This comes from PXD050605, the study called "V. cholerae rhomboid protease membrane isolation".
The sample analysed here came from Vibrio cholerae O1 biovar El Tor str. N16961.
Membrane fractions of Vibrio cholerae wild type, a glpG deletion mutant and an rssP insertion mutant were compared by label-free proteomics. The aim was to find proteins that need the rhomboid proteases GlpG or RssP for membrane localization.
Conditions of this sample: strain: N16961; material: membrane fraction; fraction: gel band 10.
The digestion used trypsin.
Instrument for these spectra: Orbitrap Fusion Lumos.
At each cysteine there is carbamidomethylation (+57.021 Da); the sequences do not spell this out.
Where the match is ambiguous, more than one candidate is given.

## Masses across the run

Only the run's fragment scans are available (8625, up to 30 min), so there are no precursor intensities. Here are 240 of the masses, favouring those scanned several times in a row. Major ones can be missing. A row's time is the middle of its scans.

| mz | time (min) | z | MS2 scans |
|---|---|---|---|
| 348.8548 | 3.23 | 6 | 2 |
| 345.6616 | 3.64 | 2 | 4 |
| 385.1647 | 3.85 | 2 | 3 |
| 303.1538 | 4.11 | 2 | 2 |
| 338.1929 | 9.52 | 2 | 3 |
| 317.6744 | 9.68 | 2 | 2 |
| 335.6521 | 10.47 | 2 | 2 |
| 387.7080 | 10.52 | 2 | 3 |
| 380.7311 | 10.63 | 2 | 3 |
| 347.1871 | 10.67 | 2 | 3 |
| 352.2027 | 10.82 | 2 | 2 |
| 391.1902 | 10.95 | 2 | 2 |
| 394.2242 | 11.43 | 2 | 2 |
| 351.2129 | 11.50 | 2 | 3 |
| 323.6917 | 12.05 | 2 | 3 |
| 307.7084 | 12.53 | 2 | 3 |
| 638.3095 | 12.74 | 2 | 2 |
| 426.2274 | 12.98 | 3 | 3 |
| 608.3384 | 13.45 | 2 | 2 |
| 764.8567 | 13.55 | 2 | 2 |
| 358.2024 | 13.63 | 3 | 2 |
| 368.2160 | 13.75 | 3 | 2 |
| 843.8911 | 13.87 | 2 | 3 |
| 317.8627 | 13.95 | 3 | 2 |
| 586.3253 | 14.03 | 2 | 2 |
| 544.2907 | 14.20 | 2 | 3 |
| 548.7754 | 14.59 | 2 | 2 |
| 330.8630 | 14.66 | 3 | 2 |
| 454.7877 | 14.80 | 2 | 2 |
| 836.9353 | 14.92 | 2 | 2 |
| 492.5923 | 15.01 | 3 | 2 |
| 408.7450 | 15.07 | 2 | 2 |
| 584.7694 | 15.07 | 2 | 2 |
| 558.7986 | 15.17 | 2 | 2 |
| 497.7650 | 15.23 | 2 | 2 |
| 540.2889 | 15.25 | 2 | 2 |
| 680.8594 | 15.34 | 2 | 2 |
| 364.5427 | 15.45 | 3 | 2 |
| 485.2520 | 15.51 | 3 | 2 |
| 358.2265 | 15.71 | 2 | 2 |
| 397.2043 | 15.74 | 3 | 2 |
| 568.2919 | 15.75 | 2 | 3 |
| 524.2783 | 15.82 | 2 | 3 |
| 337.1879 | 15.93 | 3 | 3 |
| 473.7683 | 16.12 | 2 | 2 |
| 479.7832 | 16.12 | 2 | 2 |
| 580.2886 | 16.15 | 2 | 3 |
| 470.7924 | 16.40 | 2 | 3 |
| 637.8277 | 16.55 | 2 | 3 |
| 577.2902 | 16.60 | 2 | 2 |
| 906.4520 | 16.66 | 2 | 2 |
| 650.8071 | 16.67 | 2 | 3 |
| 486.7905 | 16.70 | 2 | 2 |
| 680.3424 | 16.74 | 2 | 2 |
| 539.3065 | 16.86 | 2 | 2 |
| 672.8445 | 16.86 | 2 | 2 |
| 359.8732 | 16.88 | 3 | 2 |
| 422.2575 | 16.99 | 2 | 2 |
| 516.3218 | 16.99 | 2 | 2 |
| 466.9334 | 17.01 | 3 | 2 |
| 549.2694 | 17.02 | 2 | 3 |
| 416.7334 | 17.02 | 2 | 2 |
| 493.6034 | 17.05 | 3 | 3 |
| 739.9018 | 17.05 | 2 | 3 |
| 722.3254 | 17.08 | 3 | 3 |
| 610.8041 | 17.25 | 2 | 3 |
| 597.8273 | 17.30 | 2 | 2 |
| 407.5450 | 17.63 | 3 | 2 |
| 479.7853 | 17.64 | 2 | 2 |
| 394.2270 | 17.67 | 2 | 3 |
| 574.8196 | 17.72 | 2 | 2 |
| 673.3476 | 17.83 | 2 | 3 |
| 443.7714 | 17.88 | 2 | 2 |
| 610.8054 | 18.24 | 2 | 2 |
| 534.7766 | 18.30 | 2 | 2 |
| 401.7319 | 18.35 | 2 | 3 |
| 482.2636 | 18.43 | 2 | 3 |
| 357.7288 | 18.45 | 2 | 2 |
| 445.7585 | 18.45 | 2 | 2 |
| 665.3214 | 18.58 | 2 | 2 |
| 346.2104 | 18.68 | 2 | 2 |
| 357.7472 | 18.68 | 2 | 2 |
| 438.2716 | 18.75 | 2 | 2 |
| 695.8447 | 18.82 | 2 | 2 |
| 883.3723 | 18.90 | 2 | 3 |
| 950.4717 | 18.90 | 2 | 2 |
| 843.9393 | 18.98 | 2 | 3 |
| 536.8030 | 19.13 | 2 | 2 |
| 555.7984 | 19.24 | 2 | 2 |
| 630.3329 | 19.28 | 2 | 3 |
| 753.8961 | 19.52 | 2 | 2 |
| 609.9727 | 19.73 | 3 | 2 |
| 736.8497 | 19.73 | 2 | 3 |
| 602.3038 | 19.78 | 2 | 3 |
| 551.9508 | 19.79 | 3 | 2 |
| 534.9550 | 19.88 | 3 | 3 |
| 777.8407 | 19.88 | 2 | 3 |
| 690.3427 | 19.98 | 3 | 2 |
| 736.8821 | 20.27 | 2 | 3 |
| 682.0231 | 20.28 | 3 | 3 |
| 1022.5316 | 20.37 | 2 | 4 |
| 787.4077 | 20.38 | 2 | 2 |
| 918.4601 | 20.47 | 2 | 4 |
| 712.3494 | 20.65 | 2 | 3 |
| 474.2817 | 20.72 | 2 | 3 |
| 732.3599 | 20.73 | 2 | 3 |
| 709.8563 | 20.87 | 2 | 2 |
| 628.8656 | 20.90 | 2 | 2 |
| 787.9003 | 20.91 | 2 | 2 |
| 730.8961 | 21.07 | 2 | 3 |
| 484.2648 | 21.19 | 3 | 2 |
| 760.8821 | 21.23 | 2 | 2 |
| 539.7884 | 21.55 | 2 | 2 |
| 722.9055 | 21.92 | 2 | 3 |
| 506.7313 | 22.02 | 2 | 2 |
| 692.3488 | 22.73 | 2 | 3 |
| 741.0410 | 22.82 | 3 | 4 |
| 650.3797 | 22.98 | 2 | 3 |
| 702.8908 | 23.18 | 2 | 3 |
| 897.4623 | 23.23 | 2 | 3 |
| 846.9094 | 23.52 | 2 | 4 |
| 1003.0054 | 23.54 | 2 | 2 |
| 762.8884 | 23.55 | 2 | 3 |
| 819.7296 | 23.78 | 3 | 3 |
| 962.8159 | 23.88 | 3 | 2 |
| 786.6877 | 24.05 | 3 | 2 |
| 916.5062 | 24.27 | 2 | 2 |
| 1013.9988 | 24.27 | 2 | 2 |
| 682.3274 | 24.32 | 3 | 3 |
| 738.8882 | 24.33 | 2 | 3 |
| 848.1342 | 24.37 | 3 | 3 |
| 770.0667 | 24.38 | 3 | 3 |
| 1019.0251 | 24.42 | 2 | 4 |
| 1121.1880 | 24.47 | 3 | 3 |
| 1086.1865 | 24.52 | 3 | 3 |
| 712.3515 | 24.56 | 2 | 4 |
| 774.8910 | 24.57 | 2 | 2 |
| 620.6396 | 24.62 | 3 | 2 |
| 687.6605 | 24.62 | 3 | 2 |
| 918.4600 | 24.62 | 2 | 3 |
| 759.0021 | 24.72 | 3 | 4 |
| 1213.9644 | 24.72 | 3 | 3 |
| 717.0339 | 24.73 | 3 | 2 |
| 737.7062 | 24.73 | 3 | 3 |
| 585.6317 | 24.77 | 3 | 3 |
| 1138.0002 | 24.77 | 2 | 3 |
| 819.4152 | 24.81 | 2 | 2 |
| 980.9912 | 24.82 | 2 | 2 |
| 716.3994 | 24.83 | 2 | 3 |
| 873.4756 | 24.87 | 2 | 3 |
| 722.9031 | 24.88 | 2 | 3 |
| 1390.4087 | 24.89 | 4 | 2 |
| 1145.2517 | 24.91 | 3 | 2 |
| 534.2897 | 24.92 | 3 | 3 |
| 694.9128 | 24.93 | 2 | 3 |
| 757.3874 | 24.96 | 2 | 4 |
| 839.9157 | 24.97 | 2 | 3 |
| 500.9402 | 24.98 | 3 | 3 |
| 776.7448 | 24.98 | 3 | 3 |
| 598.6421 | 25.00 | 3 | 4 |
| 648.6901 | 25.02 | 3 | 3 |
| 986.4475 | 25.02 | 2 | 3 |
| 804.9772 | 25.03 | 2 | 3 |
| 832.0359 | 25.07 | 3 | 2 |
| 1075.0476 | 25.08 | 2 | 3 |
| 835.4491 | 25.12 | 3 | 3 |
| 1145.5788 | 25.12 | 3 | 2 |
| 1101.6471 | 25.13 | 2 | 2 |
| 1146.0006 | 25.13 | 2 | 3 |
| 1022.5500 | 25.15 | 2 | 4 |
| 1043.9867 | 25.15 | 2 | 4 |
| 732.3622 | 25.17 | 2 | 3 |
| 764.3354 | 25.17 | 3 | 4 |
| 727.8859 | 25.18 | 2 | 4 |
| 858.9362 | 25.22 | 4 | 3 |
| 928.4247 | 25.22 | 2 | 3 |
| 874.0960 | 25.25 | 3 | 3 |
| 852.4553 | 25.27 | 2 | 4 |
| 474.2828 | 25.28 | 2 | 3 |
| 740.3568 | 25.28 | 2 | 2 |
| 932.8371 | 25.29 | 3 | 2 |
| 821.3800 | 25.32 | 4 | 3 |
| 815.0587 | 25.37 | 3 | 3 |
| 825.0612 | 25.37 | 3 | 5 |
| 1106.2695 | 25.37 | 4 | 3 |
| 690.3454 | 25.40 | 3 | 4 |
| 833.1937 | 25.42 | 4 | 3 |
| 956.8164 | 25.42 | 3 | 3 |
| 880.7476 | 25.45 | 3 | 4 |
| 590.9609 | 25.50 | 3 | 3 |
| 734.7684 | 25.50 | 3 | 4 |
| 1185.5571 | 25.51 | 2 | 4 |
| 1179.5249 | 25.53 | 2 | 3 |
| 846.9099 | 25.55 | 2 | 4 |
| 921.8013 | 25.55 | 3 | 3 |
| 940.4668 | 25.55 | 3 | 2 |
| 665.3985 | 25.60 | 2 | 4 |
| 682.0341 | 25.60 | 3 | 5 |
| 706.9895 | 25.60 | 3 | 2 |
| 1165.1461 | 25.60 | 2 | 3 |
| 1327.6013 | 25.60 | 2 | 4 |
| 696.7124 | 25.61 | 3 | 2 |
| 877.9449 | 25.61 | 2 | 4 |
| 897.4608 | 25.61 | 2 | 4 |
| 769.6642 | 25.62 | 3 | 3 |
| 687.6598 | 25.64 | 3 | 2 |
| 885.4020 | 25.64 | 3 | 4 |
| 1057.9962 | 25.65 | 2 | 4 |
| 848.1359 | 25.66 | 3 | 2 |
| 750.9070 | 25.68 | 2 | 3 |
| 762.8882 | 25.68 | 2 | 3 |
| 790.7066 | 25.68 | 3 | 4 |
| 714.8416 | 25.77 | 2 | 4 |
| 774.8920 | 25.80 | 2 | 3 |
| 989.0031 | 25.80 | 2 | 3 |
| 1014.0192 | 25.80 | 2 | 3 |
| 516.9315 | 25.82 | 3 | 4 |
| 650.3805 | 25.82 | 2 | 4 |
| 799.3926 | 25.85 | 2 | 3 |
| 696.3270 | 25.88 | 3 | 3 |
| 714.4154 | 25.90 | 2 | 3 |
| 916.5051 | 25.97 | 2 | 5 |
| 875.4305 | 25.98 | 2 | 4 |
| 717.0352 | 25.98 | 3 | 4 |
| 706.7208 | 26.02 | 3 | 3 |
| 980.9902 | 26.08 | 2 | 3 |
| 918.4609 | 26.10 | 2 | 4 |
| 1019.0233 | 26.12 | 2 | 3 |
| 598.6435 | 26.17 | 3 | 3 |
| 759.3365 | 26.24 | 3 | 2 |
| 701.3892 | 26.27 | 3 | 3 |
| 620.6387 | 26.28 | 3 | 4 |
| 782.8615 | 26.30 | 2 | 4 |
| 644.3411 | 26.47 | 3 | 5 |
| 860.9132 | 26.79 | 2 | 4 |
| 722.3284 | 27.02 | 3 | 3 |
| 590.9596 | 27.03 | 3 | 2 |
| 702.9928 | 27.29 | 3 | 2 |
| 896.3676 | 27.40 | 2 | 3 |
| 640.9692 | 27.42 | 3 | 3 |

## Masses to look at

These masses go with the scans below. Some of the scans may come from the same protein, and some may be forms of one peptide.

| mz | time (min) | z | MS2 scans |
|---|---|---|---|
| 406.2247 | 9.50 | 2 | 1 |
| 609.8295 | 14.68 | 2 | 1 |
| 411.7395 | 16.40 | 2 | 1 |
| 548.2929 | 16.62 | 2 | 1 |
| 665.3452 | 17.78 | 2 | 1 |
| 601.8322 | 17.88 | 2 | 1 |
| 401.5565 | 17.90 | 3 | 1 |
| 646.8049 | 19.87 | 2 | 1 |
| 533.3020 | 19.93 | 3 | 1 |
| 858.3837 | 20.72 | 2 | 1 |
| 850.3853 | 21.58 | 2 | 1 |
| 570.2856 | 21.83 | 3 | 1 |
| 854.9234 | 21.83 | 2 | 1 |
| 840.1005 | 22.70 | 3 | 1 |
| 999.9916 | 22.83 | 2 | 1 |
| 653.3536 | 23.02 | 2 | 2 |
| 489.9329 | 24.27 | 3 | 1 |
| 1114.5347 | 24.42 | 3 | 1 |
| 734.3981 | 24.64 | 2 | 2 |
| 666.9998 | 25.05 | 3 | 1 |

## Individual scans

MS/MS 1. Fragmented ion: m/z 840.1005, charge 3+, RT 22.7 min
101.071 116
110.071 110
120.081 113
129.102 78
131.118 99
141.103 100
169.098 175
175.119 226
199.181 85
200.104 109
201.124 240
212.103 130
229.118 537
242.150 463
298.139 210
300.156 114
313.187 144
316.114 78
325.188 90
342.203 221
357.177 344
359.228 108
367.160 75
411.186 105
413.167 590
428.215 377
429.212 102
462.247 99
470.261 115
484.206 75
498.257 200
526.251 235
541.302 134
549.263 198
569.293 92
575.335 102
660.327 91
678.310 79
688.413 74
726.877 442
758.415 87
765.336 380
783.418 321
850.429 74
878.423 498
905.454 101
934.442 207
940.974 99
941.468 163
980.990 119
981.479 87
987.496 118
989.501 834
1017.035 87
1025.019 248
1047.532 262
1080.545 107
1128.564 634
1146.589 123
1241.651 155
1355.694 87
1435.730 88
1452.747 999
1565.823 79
Explained peaks:
ion	m/z
y1 +R	175.119
y5	549.263
y6 +E	678.310
y7 +S	765.336
y8 +L	878.423
y10 +HL	1128.564
y11 +L	1241.651
y12 +N	1355.694
y13 +P	1452.747
y13++	726.877
y14 +L	1565.823
y14++	783.418
y16++ +ED	905.454
y17++ +A	940.974
y18++ +P	989.501
y19++ +A	1025.019
b2 +ID	229.118
b3 +L	342.203
b4 +Q	470.261
b5 +A	541.302
y13-NH3	1435.730
y18-NH3++	980.990
a2	201.124
int AP-CO	141.103
int AP	169.098
int QA	200.104
int PN	212.103
int LQ	242.150
int PAE	298.139
int LQA	313.187
int AED	316.114
int LPN	325.188
int DLQ	357.177
int PAED	413.167
int DLQA	428.215
int PNLH	462.247
int PAEDL	526.251
int PNLHL	575.335
int PNLHLL	688.413
immonium Q	101.071
immonium H	110.071
y17++ M+1	941.468
Suggested sequence: IDLQAPAEDLPNLHLLSESTGER
P(correct): 0.99
Close rivals: none

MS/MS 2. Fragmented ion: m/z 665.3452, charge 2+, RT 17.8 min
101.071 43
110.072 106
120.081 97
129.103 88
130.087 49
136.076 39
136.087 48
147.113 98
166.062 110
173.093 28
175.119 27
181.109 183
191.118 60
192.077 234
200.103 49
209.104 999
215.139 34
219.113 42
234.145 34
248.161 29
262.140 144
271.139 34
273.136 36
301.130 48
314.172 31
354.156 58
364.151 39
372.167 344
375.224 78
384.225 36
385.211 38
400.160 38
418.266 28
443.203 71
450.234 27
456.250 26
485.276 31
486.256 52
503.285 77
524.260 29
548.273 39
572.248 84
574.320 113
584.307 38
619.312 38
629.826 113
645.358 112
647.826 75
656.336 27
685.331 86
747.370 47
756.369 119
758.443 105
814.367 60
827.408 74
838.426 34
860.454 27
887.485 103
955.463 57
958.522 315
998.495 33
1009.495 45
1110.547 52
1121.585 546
Explained peaks:
ion	m/z
y1 +K	147.113
y2 +D	262.140
y3 +I	375.224
y4 +Q	503.285
y5 +A	574.320
y6 +A	645.358
y7 +L	758.443
y8 +E	887.485
y9 +A	958.522
y10 +Y	1121.585
y11++ +H	629.826
b2 +AH	209.104
b3 +Y	372.167
b4 +A	443.203
b5 +E	572.248
b6 +L	685.331
b7 +A	756.369
b8 +A	827.408
b9 +Q	955.463
y1-H2O	129.103
y1-NH3	130.087
y4-H2O	485.276
y4-NH3	486.256
b3-H2O	354.156
a2	181.109
precursor-H2O++	656.336
int AQ	200.103
int AAQ	271.139
int HY-CO	273.136
int HY	301.130
int AEL	314.172
int YAE	364.151
int LAAQ	384.225
int AELA	385.211
immonium Q	101.071
immonium H	110.072
immonium Y	136.076
Suggested sequence: AHYAELAAQIDK
P(correct): 0.99
Close rivals: none

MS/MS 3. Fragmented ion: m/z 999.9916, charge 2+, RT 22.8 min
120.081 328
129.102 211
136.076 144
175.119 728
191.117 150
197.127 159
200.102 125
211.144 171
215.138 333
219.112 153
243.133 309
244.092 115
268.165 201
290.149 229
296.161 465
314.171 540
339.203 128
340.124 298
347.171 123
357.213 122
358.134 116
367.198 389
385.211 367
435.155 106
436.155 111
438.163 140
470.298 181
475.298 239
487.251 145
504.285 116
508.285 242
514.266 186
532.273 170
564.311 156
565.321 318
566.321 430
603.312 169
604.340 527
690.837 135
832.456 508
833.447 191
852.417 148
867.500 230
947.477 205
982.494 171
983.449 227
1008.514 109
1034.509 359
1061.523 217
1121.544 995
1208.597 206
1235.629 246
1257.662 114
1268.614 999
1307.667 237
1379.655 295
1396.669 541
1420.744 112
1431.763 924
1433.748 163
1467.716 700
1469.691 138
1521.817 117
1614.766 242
Explained peaks:
ion	m/z
y1 +R	175.119
y4 +ATK	475.298
y5 +E	604.340
y7 +LD	832.456
y8 +D	947.477
y9 +S	1034.509
y10 +S	1121.544
y11 +F	1268.614
y12 +Q	1396.669
y13 +A	1467.716
y14 +F	1614.766
b2 +EL	243.133
b3 +A	314.171
b4 +A	385.211
b5 +F	532.273
b6 +A	603.312
y12-NH3	1379.655
b3-H2O	296.161
b4-H2O	367.198
b5-H2O	514.266
a2	215.138
a4	357.213
a5	504.285
int AF-CO	191.117
int AQ	200.102
int AF	219.112
int AAF	290.149
int FAQ	347.171
immonium F	120.081
Suggested sequence: ELAAFAQFSSDLDEATKR
P(correct): 0.99
Close rivals: none

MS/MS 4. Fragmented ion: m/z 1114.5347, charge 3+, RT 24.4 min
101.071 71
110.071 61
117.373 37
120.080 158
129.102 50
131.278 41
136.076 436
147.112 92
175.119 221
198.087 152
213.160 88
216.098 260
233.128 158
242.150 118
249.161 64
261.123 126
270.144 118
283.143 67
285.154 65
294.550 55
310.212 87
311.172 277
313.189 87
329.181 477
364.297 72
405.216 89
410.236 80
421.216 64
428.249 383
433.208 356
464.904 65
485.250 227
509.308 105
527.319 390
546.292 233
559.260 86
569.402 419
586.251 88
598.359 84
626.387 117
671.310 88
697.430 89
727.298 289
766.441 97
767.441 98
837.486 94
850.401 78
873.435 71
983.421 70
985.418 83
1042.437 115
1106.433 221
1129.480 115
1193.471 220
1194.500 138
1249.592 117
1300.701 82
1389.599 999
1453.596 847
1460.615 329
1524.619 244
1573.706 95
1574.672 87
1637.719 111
Explained peaks:
ion	m/z
y1 +R	175.119
y3 +YF	485.250
y5 +GE	671.310
y9	1106.433
y10 +S	1193.471
y12 +PY	1453.596
y12++	727.298
y13 +A	1524.619
y14 +L	1637.719
b2 +NT	216.098
b3 +I	329.181
b4 +V	428.249
b5 +V	527.319
b6 +V	626.387
b7 +A	697.430
y8-CH4SO	985.418
y9-CH4SO	1042.437
y10-CH4SO	1129.480
y14-CH4SO	1573.706
b2-H2O	198.087
b3-H2O	311.172
b4-H2O	410.236
b5-H2O	509.308
b8-H2O	766.441
b9-H2O	837.486
int IV	213.160
int PY-CO	233.128
int LQ	242.150
int PY	261.123
int ALQ	313.189
int LQY	405.216
immonium Q	101.071
immonium F	120.080
immonium Y	136.076
Suggested sequence: NTIVVVASASESAALQYLAPYSGCAM[Oxidation]GEYFR
P(correct): 0.90
Close rivals: none

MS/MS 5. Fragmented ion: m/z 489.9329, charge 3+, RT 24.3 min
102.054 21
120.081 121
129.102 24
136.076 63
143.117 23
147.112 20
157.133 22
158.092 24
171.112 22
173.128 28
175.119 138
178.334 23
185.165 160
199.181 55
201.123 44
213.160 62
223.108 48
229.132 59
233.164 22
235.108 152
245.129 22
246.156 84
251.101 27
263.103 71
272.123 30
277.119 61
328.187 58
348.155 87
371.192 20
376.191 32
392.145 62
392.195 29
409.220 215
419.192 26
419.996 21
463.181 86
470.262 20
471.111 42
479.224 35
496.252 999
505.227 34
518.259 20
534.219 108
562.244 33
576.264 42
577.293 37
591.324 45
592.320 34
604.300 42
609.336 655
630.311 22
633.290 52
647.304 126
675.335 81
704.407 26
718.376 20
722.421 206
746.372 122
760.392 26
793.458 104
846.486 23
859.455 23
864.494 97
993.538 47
Explained peaks:
ion	m/z
y1 +R	175.119
y2 +A	246.156
y3 +Y	409.220
y4 +S	496.252
y5 +L	609.336
y6 +L	722.421
y7 +A	793.458
y8 +A	864.494
y9 +E	993.538
b2 +VL	213.160
b3 +D	328.187
b5 +FE	604.300
b6 +A	675.335
b7 +A	746.372
b8 +L	859.455
y1-NH3	158.092
y2-NH3	229.132
y3-NH3	392.195
y4-NH3	479.224
y5-H2O	591.324
y6-H2O	704.407
y8-H2O	846.486
a2	185.165
a7	718.376
int LS-CO	173.128
int LS	201.123
int SY-CO	223.108
int YA	235.108
int SY	251.101
int DF	263.103
int EAA	272.123
int FE	277.119
int FEA	348.155
int DFE	392.145
int FEAA	419.192
int DFEA	463.181
int LDFE	505.227
immonium E	102.054
immonium F	120.081
immonium Y	136.076
Suggested sequence: VLDFEAALLSYAR
P(correct): 0.99
Close rivals: none

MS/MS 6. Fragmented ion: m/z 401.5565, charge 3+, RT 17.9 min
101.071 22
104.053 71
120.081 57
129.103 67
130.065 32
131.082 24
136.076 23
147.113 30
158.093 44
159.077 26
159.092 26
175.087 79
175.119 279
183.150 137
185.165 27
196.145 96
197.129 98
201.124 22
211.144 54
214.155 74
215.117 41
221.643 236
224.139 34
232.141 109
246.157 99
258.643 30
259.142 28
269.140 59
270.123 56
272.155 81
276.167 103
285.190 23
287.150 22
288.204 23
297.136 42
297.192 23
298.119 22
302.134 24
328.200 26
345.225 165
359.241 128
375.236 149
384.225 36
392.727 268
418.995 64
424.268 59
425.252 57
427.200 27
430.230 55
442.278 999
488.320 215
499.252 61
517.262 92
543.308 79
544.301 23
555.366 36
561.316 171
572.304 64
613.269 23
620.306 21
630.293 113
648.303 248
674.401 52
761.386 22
Explained peaks:
ion	m/z
y1 +R	175.119
y2 +G	232.141
y3 +I	345.225
y4 +P	442.278
y4++	221.643
y5 +I	555.366
b4	430.230
b5 +S	517.262
b6 +M	648.303
b7 +I	761.386
y1-NH3	158.093
y2-NH3	215.117
y3-NH3	328.200
y4-H2O	424.268
y4-NH3	425.252
b3-H2O	297.192
b5-H2O	499.252
b6-H2O	630.293
a6	620.306
int IP-CO	183.150
int IP	211.144
int SVD	302.134
immonium M	104.053
Suggested sequence: KSVDSMIPIGR
P(correct): 0.99
Close rivals: none

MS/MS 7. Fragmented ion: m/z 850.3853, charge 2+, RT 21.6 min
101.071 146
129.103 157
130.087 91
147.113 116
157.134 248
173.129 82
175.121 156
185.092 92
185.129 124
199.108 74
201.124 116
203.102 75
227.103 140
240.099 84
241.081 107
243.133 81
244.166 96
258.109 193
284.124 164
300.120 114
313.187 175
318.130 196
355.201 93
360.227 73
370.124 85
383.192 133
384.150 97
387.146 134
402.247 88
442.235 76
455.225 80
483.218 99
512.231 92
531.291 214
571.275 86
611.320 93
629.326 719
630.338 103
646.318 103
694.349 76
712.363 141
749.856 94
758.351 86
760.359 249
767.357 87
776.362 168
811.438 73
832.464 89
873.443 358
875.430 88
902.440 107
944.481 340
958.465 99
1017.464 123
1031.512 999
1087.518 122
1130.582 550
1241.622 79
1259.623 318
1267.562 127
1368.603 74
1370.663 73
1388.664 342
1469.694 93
Explained peaks:
ion	m/z
y1 +R	175.121
y5	611.320
y7 +QY	902.440
y8 +D	1017.464
y10 +SY	1267.562
y11 +T	1368.603
y13-NH3++	776.362
immonium Q	101.071
Suggested sequence: MSLTSYDQYSTFTR
P(correct): 0.90
Close rivals: none

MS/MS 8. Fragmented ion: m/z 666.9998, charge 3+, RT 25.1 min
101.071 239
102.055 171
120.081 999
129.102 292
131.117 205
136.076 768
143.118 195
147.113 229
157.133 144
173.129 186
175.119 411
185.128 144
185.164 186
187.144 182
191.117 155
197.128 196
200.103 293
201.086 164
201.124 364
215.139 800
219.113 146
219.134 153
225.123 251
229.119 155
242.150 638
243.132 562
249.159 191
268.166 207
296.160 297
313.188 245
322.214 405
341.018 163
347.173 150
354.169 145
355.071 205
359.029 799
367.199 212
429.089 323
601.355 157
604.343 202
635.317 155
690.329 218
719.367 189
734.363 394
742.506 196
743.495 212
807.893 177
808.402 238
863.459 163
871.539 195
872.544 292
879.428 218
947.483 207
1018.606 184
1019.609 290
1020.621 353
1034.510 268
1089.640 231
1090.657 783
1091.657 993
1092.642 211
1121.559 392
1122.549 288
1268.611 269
The same neutral mass as scan 3, in a different charge state, but 2 min later. Shared peaks include that scan's b2, y1, y5, y8, y9, y10 and y11.
Explained peaks:
ion	m/z
y1 +R	175.119
y5	604.343
y6 +D	719.367
y8 +DL	947.483
y9 +S	1034.510
y10 +S	1121.559
y11 +F	1268.611
y13++ +AQ	734.363
y14++ +F	807.893
b2 +EL	243.132
y12-NH3++	690.329
b2-H2O	225.123
b3-H2O	296.160
b4-H2O	367.199
a1	102.055
a2	215.139
int FAQ	347.173
immonium Q	101.071
immonium F	120.081
Suggested sequence: ELAAFAQFSSDLDEATKR
P(correct): 0.99
Close rivals: none

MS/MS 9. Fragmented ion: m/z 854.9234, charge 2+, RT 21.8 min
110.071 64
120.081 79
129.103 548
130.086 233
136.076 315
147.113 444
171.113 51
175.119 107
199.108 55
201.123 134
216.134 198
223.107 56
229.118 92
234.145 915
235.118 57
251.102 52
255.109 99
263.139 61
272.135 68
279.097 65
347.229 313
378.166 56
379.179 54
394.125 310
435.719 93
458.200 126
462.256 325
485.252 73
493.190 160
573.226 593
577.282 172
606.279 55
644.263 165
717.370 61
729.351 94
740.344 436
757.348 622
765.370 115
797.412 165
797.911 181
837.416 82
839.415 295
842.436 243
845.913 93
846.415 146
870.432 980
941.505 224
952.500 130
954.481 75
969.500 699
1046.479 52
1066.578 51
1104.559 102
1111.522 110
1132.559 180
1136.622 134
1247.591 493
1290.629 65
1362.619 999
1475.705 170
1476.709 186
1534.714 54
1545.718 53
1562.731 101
Explained peaks:
ion	m/z
y1 +K	147.113
y2 +S	234.145
y3 +L	347.229
y4 +D	462.256
y5 +D	577.282
y6 +Y	740.344
y7 +V	839.415
y8 +I	952.500
y10 +AL	1136.622
y14++	797.412
b2 +DR	272.135
b4 +GE	458.200
b5 +D	573.226
b6 +A	644.263
b7 +L	757.348
b7++	379.179
b8 +I	870.432
b8++	435.719
b9 +V	969.500
b9++	485.252
b10 +Y	1132.559
b11 +D	1247.591
b12 +D	1362.619
b13 +L	1475.705
b14 +S	1562.731
y1-H2O	129.103
y1-NH3	130.086
y2-H2O	216.134
b2-NH3	255.109
b13-H2O++	729.351
b14-NH3	1545.718
a8	842.436
a9	941.505
precursor-H2O++	845.913
precursor-NH3++	846.415
int LS	201.123
int DL	229.118
int YD-CO	251.102
int VY	263.139
int YD	279.097
int VYD	378.166
int YDD	394.125
int VYDD	493.190
immonium Y	136.076
y14++ M+1	797.911
b13 M+1	1476.709
Suggested sequence: DRGEDALIVYDDLSK
P(correct): 0.99
Close rivals: none

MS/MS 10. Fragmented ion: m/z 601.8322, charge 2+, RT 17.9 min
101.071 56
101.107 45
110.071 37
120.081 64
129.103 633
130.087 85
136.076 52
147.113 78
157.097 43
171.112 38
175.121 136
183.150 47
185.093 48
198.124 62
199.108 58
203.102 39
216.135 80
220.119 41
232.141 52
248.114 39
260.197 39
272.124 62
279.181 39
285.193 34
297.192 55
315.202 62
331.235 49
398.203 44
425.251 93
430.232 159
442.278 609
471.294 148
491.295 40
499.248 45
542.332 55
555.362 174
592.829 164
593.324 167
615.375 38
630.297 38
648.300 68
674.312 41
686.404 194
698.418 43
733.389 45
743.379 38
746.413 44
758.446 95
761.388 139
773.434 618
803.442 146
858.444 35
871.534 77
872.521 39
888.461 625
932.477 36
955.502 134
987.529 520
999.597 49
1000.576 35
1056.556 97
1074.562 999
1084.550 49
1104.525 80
The same neutral mass as scan 6, in a different charge state and at about the same time. Shared peaks include that scan's b4, b6, b7, y1, y2, y4 and y5.
Explained peaks:
ion	m/z
y1 +R	175.121
y2 +G	232.141
y4 +PI	442.278
y5 +I	555.362
y6 +M	686.404
y7 +S	773.434
y8 +D	888.461
y9 +V	987.529
y10 +S	1074.562
b2 +KS	216.135
b3 +V	315.202
b4 +D	430.232
b6 +SM	648.300
b7 +I	761.388
b8 +P	858.444
y4-NH3	425.251
y10-H2O	1056.556
b2-H2O	198.124
b2-NH3	199.108
b3-H2O	297.192
b5-H2O	499.248
b6-H2O	630.297
b7-H2O	743.379
a1	101.107
a7	733.389
precursor-H2O++	592.829
precursor-NH3++	593.324
int IG	171.112
Suggested sequence: KSVDSMIPIGR
P(correct): 0.99
Close rivals: none

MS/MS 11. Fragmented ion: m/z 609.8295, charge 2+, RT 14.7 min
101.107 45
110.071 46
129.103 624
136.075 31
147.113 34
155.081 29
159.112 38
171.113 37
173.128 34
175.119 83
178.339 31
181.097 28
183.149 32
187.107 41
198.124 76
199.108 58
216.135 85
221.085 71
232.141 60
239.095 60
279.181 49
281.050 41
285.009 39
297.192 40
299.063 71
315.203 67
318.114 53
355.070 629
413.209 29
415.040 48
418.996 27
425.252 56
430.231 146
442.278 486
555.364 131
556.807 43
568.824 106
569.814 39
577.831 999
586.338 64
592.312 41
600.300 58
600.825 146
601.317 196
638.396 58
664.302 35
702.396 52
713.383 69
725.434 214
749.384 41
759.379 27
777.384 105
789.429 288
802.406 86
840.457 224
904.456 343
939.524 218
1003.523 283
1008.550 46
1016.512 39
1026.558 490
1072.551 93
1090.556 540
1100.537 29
Relative to scan 10, the neutral mass is about 15.99 Da heavier. The peaks in common include that scan's b2, b3, b4, y1, y2, y4 and y5. Moved by the same mass: scan 10's b6 to 664.302, b7 to 777.384, y6 to 702.396, y7 to 789.429, y8 to 904.456.
Explained peaks:
ion	m/z
y1 +R	175.119
y2 +G	232.141
y4 +PI	442.278
y5 +I	555.364
y6 +M[Oxidation]	702.396
y7 +S	789.429
y8 +D	904.456
y9 +V	1003.523
y10 +S	1090.556
b2 +KS	216.135
b3 +V	315.203
b4 +D	430.231
b6 +SM[Oxidation]	664.302
b7 +I	777.384
y4-NH3	425.252
y6-CH4SO	638.396
y7-CH4SO	725.434
y8-CH4SO	840.457
y9-CH4SO	939.524
y10-CH4SO	1026.558
y10-H2O	1072.551
b2-H2O	198.124
b2-NH3	199.108
b3-H2O	297.192
b6-CH4SO	600.300
b7-CH4SO	713.383
b7-H2O	759.379
a1	101.107
a7	749.384
precursor-CH4SO++	577.831
precursor-H2O++	600.825
precursor-NH3++	601.317
int SV-CO	159.112
int IG	171.113
int SV	187.107
Suggested sequence: KSVDSM[Oxidation]IPIGR
P(correct): 0.99
Close rivals: none

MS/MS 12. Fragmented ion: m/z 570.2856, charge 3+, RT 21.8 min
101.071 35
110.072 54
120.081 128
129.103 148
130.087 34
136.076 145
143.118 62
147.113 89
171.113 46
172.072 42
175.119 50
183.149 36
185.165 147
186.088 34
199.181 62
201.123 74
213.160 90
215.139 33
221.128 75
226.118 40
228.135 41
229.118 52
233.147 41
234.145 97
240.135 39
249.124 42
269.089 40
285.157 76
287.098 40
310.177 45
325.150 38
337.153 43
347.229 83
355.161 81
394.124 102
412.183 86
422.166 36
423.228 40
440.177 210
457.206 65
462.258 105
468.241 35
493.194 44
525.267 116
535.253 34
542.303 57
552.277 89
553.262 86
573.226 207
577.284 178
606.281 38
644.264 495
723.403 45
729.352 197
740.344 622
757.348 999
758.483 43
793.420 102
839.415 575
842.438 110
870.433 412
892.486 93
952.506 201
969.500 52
Same neutral mass as scan 9, in a different charge state and at about the same time. The peaks in common include scan 9's y1, y2, y3, y4, y5, y6, y7 and y8.
Explained peaks:
ion	m/z
y1 +K	147.113
y2 +S	234.145
y3 +L	347.229
y4 +D	462.258
y5 +D	577.284
y6 +Y	740.344
y7 +V	839.415
y8 +I	952.506
b5	573.226
b6 +A	644.264
b7 +L	757.348
b8 +I	870.433
b9 +V	969.500
y1-H2O	129.103
y1-NH3	130.087
y8-NH3++	468.241
b13-H2O++	729.352
a8	842.438
int IV-CO	185.165
int LS	201.123
int IV	213.160
int DL	229.118
int YDD	394.124
int VYDD	493.194
immonium Y	136.076
Suggested sequence: DRGEDALIVYDDLSK
P(correct): 0.99
Close rivals: none

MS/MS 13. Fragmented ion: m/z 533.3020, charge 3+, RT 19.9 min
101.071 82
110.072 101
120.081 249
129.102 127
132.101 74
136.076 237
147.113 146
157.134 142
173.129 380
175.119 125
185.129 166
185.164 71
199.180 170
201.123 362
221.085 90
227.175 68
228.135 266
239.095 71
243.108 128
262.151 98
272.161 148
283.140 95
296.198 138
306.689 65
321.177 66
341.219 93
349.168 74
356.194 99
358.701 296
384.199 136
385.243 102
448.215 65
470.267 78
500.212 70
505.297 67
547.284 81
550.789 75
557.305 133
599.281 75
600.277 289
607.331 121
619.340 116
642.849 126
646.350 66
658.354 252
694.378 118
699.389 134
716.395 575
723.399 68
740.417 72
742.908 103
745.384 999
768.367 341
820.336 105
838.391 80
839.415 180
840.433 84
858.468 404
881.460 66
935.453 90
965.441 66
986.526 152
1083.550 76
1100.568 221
Explained peaks:
ion	m/z
y1 +K	147.113
y4 +SHV	470.267
y5 +S	557.305
y6 +T	658.354
y7 +S	745.384
y8 +L	858.468
y9 +Q	986.526
y10 +N	1100.568
y10++	550.789
y11++ +L	607.331
y12++ +A	642.849
y13++ +L	699.389
y14++ +S	742.908
b2 +LS	201.123
b4 +LA	385.243
y1-H2O	129.102
y10-NH3	1083.550
b3-H2O	296.198
b7-NH3	723.399
a2	173.129
int LA-CO	157.134
int LA	185.129
int LN	228.135
int NQ	243.108
int SLA	272.161
int LNQ	356.194
immonium Q	101.071
immonium H	110.072
Suggested sequence: LSLALNQLSTSSHVK
P(correct): 0.99
Close rivals: none
Likely also present: EHLGYPALPNAISSK (3+), giving y3 321.177, y5 505.297, b5 600.277, y6 619.340, y7 716.395, b7 768.367

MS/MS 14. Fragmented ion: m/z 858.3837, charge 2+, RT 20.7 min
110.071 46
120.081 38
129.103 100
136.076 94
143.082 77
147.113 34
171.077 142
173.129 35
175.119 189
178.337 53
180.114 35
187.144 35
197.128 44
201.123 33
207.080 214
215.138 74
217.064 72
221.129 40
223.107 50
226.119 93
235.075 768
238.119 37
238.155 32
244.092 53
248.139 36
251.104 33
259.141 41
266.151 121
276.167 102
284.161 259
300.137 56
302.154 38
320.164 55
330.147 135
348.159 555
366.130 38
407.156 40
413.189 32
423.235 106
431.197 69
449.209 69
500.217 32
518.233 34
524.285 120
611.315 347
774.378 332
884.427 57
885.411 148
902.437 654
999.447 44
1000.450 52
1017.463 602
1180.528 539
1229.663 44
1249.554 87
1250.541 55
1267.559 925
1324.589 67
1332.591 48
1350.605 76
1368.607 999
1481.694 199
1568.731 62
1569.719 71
Against scan 7, this peptide measures about 16.00 Da heavier. The peaks in common include scan 7's y1, y5, y7, y8, y10 and y11.
Explained peaks:
ion	m/z
y1 +R	175.119
y2 +T	276.167
y3 +F	423.235
y4 +T	524.285
y5 +S	611.315
y6 +Y	774.378
y7 +Q	902.437
y8 +D	1017.463
y9 +Y	1180.528
y10 +S	1267.559
y11 +T	1368.607
y12 +L	1481.694
y13 +S	1568.731
b2 +M[Oxidation]S	235.075
b3 +L	348.159
b4 +T	449.209
y2-NH3	259.141
y7-H2O	884.427
y7-NH3	885.411
y8-H2O	999.447
y10-H2O	1249.554
y10-NH3	1250.541
y11-H2O	1350.605
b2-CH4SO	171.077
b2-H2O	217.064
b3-CH4SO	284.161
b3-H2O	330.147
b4-H2O	431.197
b5-H2O	518.233
a2	207.080
a3	320.164
int SL-CO	173.129
int LT-CO	187.144
int LT-H2O	197.128
int SL	201.123
int LT	215.138
int SY-CO	223.107
int DQ	244.092
int SY	251.104
int SYD	366.130
int YDQ	407.156
immonium F	120.081
immonium Y	136.076
y8-H2O M+1	1000.450
Suggested sequence: M[Oxidation]SLTSYDQYSTFTR
P(correct): 0.99
Close rivals: none

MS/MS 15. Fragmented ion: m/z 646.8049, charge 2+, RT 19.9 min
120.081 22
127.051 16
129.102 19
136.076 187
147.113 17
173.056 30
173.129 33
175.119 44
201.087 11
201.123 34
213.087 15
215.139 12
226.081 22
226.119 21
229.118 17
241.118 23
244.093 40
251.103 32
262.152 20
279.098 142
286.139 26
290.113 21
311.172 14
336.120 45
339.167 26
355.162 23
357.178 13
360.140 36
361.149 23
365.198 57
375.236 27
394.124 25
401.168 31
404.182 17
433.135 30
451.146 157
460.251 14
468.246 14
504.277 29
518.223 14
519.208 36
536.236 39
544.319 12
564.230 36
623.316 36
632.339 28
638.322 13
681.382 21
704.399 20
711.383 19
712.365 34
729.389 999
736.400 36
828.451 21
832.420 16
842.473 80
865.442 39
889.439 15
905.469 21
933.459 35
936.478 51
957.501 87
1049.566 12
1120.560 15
Explained peaks:
ion	m/z
y1 +R	175.119
y2 +S	262.152
y3 +L	375.236
y4 +E	504.277
y5 +Q	632.339
y6 +P	729.389
y6++	365.198
y7 +I	842.473
y8 +D	957.501
y9 +Y	1120.560
b2 +GD	173.056
b3 +Y	336.120
b4 +D	451.146
b5 +I	564.230
y6-H2O	711.383
y6-NH3	712.365
b4-H2O	433.135
a5	536.236
int LS-CO	173.129
int LS	201.123
int PQ	226.119
int DI	229.118
int DY-CO	251.103
int DY	279.098
int PQE	355.162
int DYD	394.124
int IPQE	468.246
immonium Y	136.076
Suggested sequence: GDYDIPQELSR
P(correct): 0.90
Close rivals: none

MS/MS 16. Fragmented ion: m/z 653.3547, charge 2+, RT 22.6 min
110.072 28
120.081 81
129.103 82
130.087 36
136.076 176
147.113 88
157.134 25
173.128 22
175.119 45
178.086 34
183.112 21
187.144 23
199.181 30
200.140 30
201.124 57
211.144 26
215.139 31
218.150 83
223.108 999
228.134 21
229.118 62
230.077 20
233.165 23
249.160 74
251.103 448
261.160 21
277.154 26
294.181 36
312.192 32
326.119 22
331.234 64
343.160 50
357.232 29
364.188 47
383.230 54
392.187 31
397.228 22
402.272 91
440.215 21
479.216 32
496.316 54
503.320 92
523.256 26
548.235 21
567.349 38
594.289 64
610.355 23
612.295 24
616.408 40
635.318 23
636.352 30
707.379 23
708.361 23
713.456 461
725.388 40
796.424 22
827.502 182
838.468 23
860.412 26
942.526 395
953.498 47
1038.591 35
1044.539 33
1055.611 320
Explained peaks:
ion	m/z
y1 +K	147.113
y2 +A	218.150
y3 +L	331.234
y4 +A	402.272
y5 +T	503.320
y6 +L	616.408
y7 +P	713.456
y7++	357.232
y8 +N	827.502
y9 +D	942.526
y10 +L	1055.611
b2 +SY	251.103
b3 +L	364.188
b4 +D	479.216
y1-H2O	129.103
y1-NH3	130.087
y2-H2O	200.140
y2-NH3	201.124
y10-NH3	1038.591
a2	223.108
int LT-CO	187.144
int PL	211.144
int LT	215.139
int LD	229.118
int DN	230.077
int YL-CO	249.160
int YL	277.154
int PLT-H2O	294.181
int PLT	312.192
int LDN	343.160
int PLTA	383.230
int LDNP	440.215
int PLTAL	496.316
int PLTALA	567.349
immonium Y	136.076
Suggested sequence: SYLDNPLTALAK
P(correct): 0.99
Close rivals: none

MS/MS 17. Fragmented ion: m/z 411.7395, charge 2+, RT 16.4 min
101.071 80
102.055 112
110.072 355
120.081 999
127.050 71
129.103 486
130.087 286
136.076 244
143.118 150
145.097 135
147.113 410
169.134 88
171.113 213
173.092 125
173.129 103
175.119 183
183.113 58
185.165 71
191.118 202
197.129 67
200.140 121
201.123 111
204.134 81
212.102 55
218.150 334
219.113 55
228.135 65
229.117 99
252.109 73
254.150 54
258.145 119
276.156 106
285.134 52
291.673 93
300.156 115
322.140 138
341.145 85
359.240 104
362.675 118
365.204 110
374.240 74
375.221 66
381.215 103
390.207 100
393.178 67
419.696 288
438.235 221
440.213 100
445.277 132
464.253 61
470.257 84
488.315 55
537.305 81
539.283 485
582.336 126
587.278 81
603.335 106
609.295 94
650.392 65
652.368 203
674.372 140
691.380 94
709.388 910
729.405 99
Explained peaks:
ion	m/z
y1 +K	147.113
y2 +A	218.150
y3 +Y	381.215
y4 +G	438.235
y5 +T	539.283
y6 +L	652.368
y7 +G	709.388
b2 +LG	171.113
y1-H2O	129.103
y1-NH3	130.087
y2-H2O	200.140
y2-NH3	201.123
y7-H2O	691.380
a2	143.118
int TGY	322.140
int TGYA	393.178
immonium Y	136.076
Suggested sequence: LGLTGYAK
P(correct): 0.99
Close rivals: none

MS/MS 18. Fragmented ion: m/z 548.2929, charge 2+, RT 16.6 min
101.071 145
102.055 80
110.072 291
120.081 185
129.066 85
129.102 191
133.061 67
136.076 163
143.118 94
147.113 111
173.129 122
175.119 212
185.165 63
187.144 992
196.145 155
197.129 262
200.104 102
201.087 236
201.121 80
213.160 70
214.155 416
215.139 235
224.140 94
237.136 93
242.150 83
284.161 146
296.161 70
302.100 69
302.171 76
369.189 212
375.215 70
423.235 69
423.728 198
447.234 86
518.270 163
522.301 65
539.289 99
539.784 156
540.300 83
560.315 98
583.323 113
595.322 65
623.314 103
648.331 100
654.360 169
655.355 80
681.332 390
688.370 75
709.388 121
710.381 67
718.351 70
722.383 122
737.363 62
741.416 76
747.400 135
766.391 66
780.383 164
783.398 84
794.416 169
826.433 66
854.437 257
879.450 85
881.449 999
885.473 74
Explained peaks:
ion	m/z
y1 +R	175.119
y4 +QNT	518.270
y5 +Y	681.332
y6 +L	794.416
y7 +S	881.449
b2 +TL	215.139
b3 +S	302.171
b2-H2O	197.129
b3-H2O	284.161
b6-H2O	688.370
a2	187.144
precursor-H2O++	539.289
precursor-NH3++	539.784
immonium Q	101.071
immonium Y	136.076
Suggested sequence: TLSLYQNTR
P(correct): 0.99
Close rivals: none

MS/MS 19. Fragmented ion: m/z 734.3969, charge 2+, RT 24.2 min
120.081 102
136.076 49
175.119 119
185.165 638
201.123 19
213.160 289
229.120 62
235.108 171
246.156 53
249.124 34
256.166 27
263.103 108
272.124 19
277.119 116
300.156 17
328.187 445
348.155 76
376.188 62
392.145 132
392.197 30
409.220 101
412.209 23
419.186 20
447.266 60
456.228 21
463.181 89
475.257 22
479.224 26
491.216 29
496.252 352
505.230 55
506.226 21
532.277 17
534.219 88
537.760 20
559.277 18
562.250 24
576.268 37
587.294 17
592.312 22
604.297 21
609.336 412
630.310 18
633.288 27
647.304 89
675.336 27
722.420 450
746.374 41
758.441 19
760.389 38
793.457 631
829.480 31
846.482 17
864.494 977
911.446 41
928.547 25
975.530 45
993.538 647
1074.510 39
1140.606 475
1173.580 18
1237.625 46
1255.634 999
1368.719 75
The same neutral mass as scan 5, in a different charge state and at about the same time. Recurring here: that scan's y2, y3, y4, y5, y6, y7, y8 and y9.
Explained peaks:
ion	m/z
y1 +R	175.119
y2 +A	246.156
y3 +Y	409.220
y4 +S	496.252
y5 +L	609.336
y6 +L	722.420
y7 +A	793.457
y8 +A	864.494
y9 +E	993.538
y10 +F	1140.606
y11 +D	1255.634
y12 +L	1368.719
b2 +VL	213.160
b3 +D	328.187
b4 +F	475.257
b5 +E	604.297
b6 +A	675.336
b7 +A	746.374
y3-NH3	392.197
y4-NH3	479.224
y5-NH3	592.312
y8-H2O	846.482
y9-H2O	975.530
y11-H2O	1237.625
a2	185.165
int LS	201.123
int LD	229.120
int YA	235.108
int FE-CO	249.124
int AAL	256.166
int DF	263.103
int EAA	272.124
int FE	277.119
int FEA	348.155
int LDF	376.188
int DFE	392.145
int DFEA	463.181
int LDFE	505.230
immonium F	120.081
immonium Y	136.076
Suggested sequence: VLDFEAALLSYAR
P(correct): 0.99
Close rivals: none
Likely also present: RHFEVNAGYVVVAALNELAK (3+), giving y7 758.441, y8 829.480, b8 911.446, y9 928.547, b9 1074.510, b10 1173.580

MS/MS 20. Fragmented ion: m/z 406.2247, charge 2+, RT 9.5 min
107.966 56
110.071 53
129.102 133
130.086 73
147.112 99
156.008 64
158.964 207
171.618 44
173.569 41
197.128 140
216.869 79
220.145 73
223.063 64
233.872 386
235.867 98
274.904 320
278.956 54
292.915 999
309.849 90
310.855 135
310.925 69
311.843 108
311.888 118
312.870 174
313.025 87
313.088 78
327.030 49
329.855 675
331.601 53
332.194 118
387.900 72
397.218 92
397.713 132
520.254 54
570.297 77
Explained peaks:
ion	m/z
y1 +K	147.112
y3 +GQ	332.194
y5 +TH	570.297
y1-H2O	129.102
y1-NH3	130.086
b5-NH3	520.254
precursor-H2O++	397.218
precursor-NH3++	397.713
immonium H	110.071
Suggested sequence: QLTHGQK
P(correct): 0.85
Close rivals: none

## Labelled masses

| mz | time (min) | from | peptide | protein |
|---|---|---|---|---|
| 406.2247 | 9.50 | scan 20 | QLTHGQK | atpA |
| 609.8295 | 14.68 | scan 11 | KSVDSM[Oxidation]IPIGR | atpA |
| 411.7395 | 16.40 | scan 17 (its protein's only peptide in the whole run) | LGLTGYAK | acyP (rests on one peptide) |
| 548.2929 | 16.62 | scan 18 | TLSLYQNTR | lptE |
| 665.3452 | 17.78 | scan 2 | AHYAELAAQIDK | atpA |
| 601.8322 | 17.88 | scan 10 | KSVDSMIPIGR | atpA |
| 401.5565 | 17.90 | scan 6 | KSVDSMIPIGR | atpA |
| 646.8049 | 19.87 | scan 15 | GDYDIPQELSR | lptE |
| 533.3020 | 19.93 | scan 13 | LSLALNQLSTSSHVK | hemA |
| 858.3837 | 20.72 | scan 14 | M[Oxidation]SLTSYDQYSTFTR | lptE |
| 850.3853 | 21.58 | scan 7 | MSLTSYDQYSTFTR | lptE |
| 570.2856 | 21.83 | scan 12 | DRGEDALIVYDDLSK | atpA |
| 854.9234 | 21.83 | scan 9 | DRGEDALIVYDDLSK | atpA |
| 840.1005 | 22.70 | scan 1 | IDLQAPAEDLPNLHLLSESTGER | lptE |
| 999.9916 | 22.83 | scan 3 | ELAAFAQFSSDLDEATKR | atpA |
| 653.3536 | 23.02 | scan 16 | SYLDNPLTALAK | lptE |
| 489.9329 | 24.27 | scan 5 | VLDFEAALLSYAR | atpA |
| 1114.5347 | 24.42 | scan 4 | NTIVVVASASESAALQYLAPYSGCAM[Oxidation]GEYFR | atpA |
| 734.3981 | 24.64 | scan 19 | VLDFEAALLSYAR | atpA |
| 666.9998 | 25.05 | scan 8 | ELAAFAQFSSDLDEATKR | atpA |

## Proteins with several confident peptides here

- Scans 1, 7, 14, 15, 16 and 18: 5 peptides of LPS-assembly lipoprotein LptE (lptE, Q9KTE8). These scans cover residues 39-63, 74-105 and 136-147 of its 213 residues.
- Scans 2, 3, 4, 5, 6, 8, 9, 10, 11, 12, 19 and 20: 7 peptides of ATP synthase subunit alpha (atpA, Q9KNH3). These scans cover residues 151-161, 220-265, 402-426 and 464-488 of its 513 residues.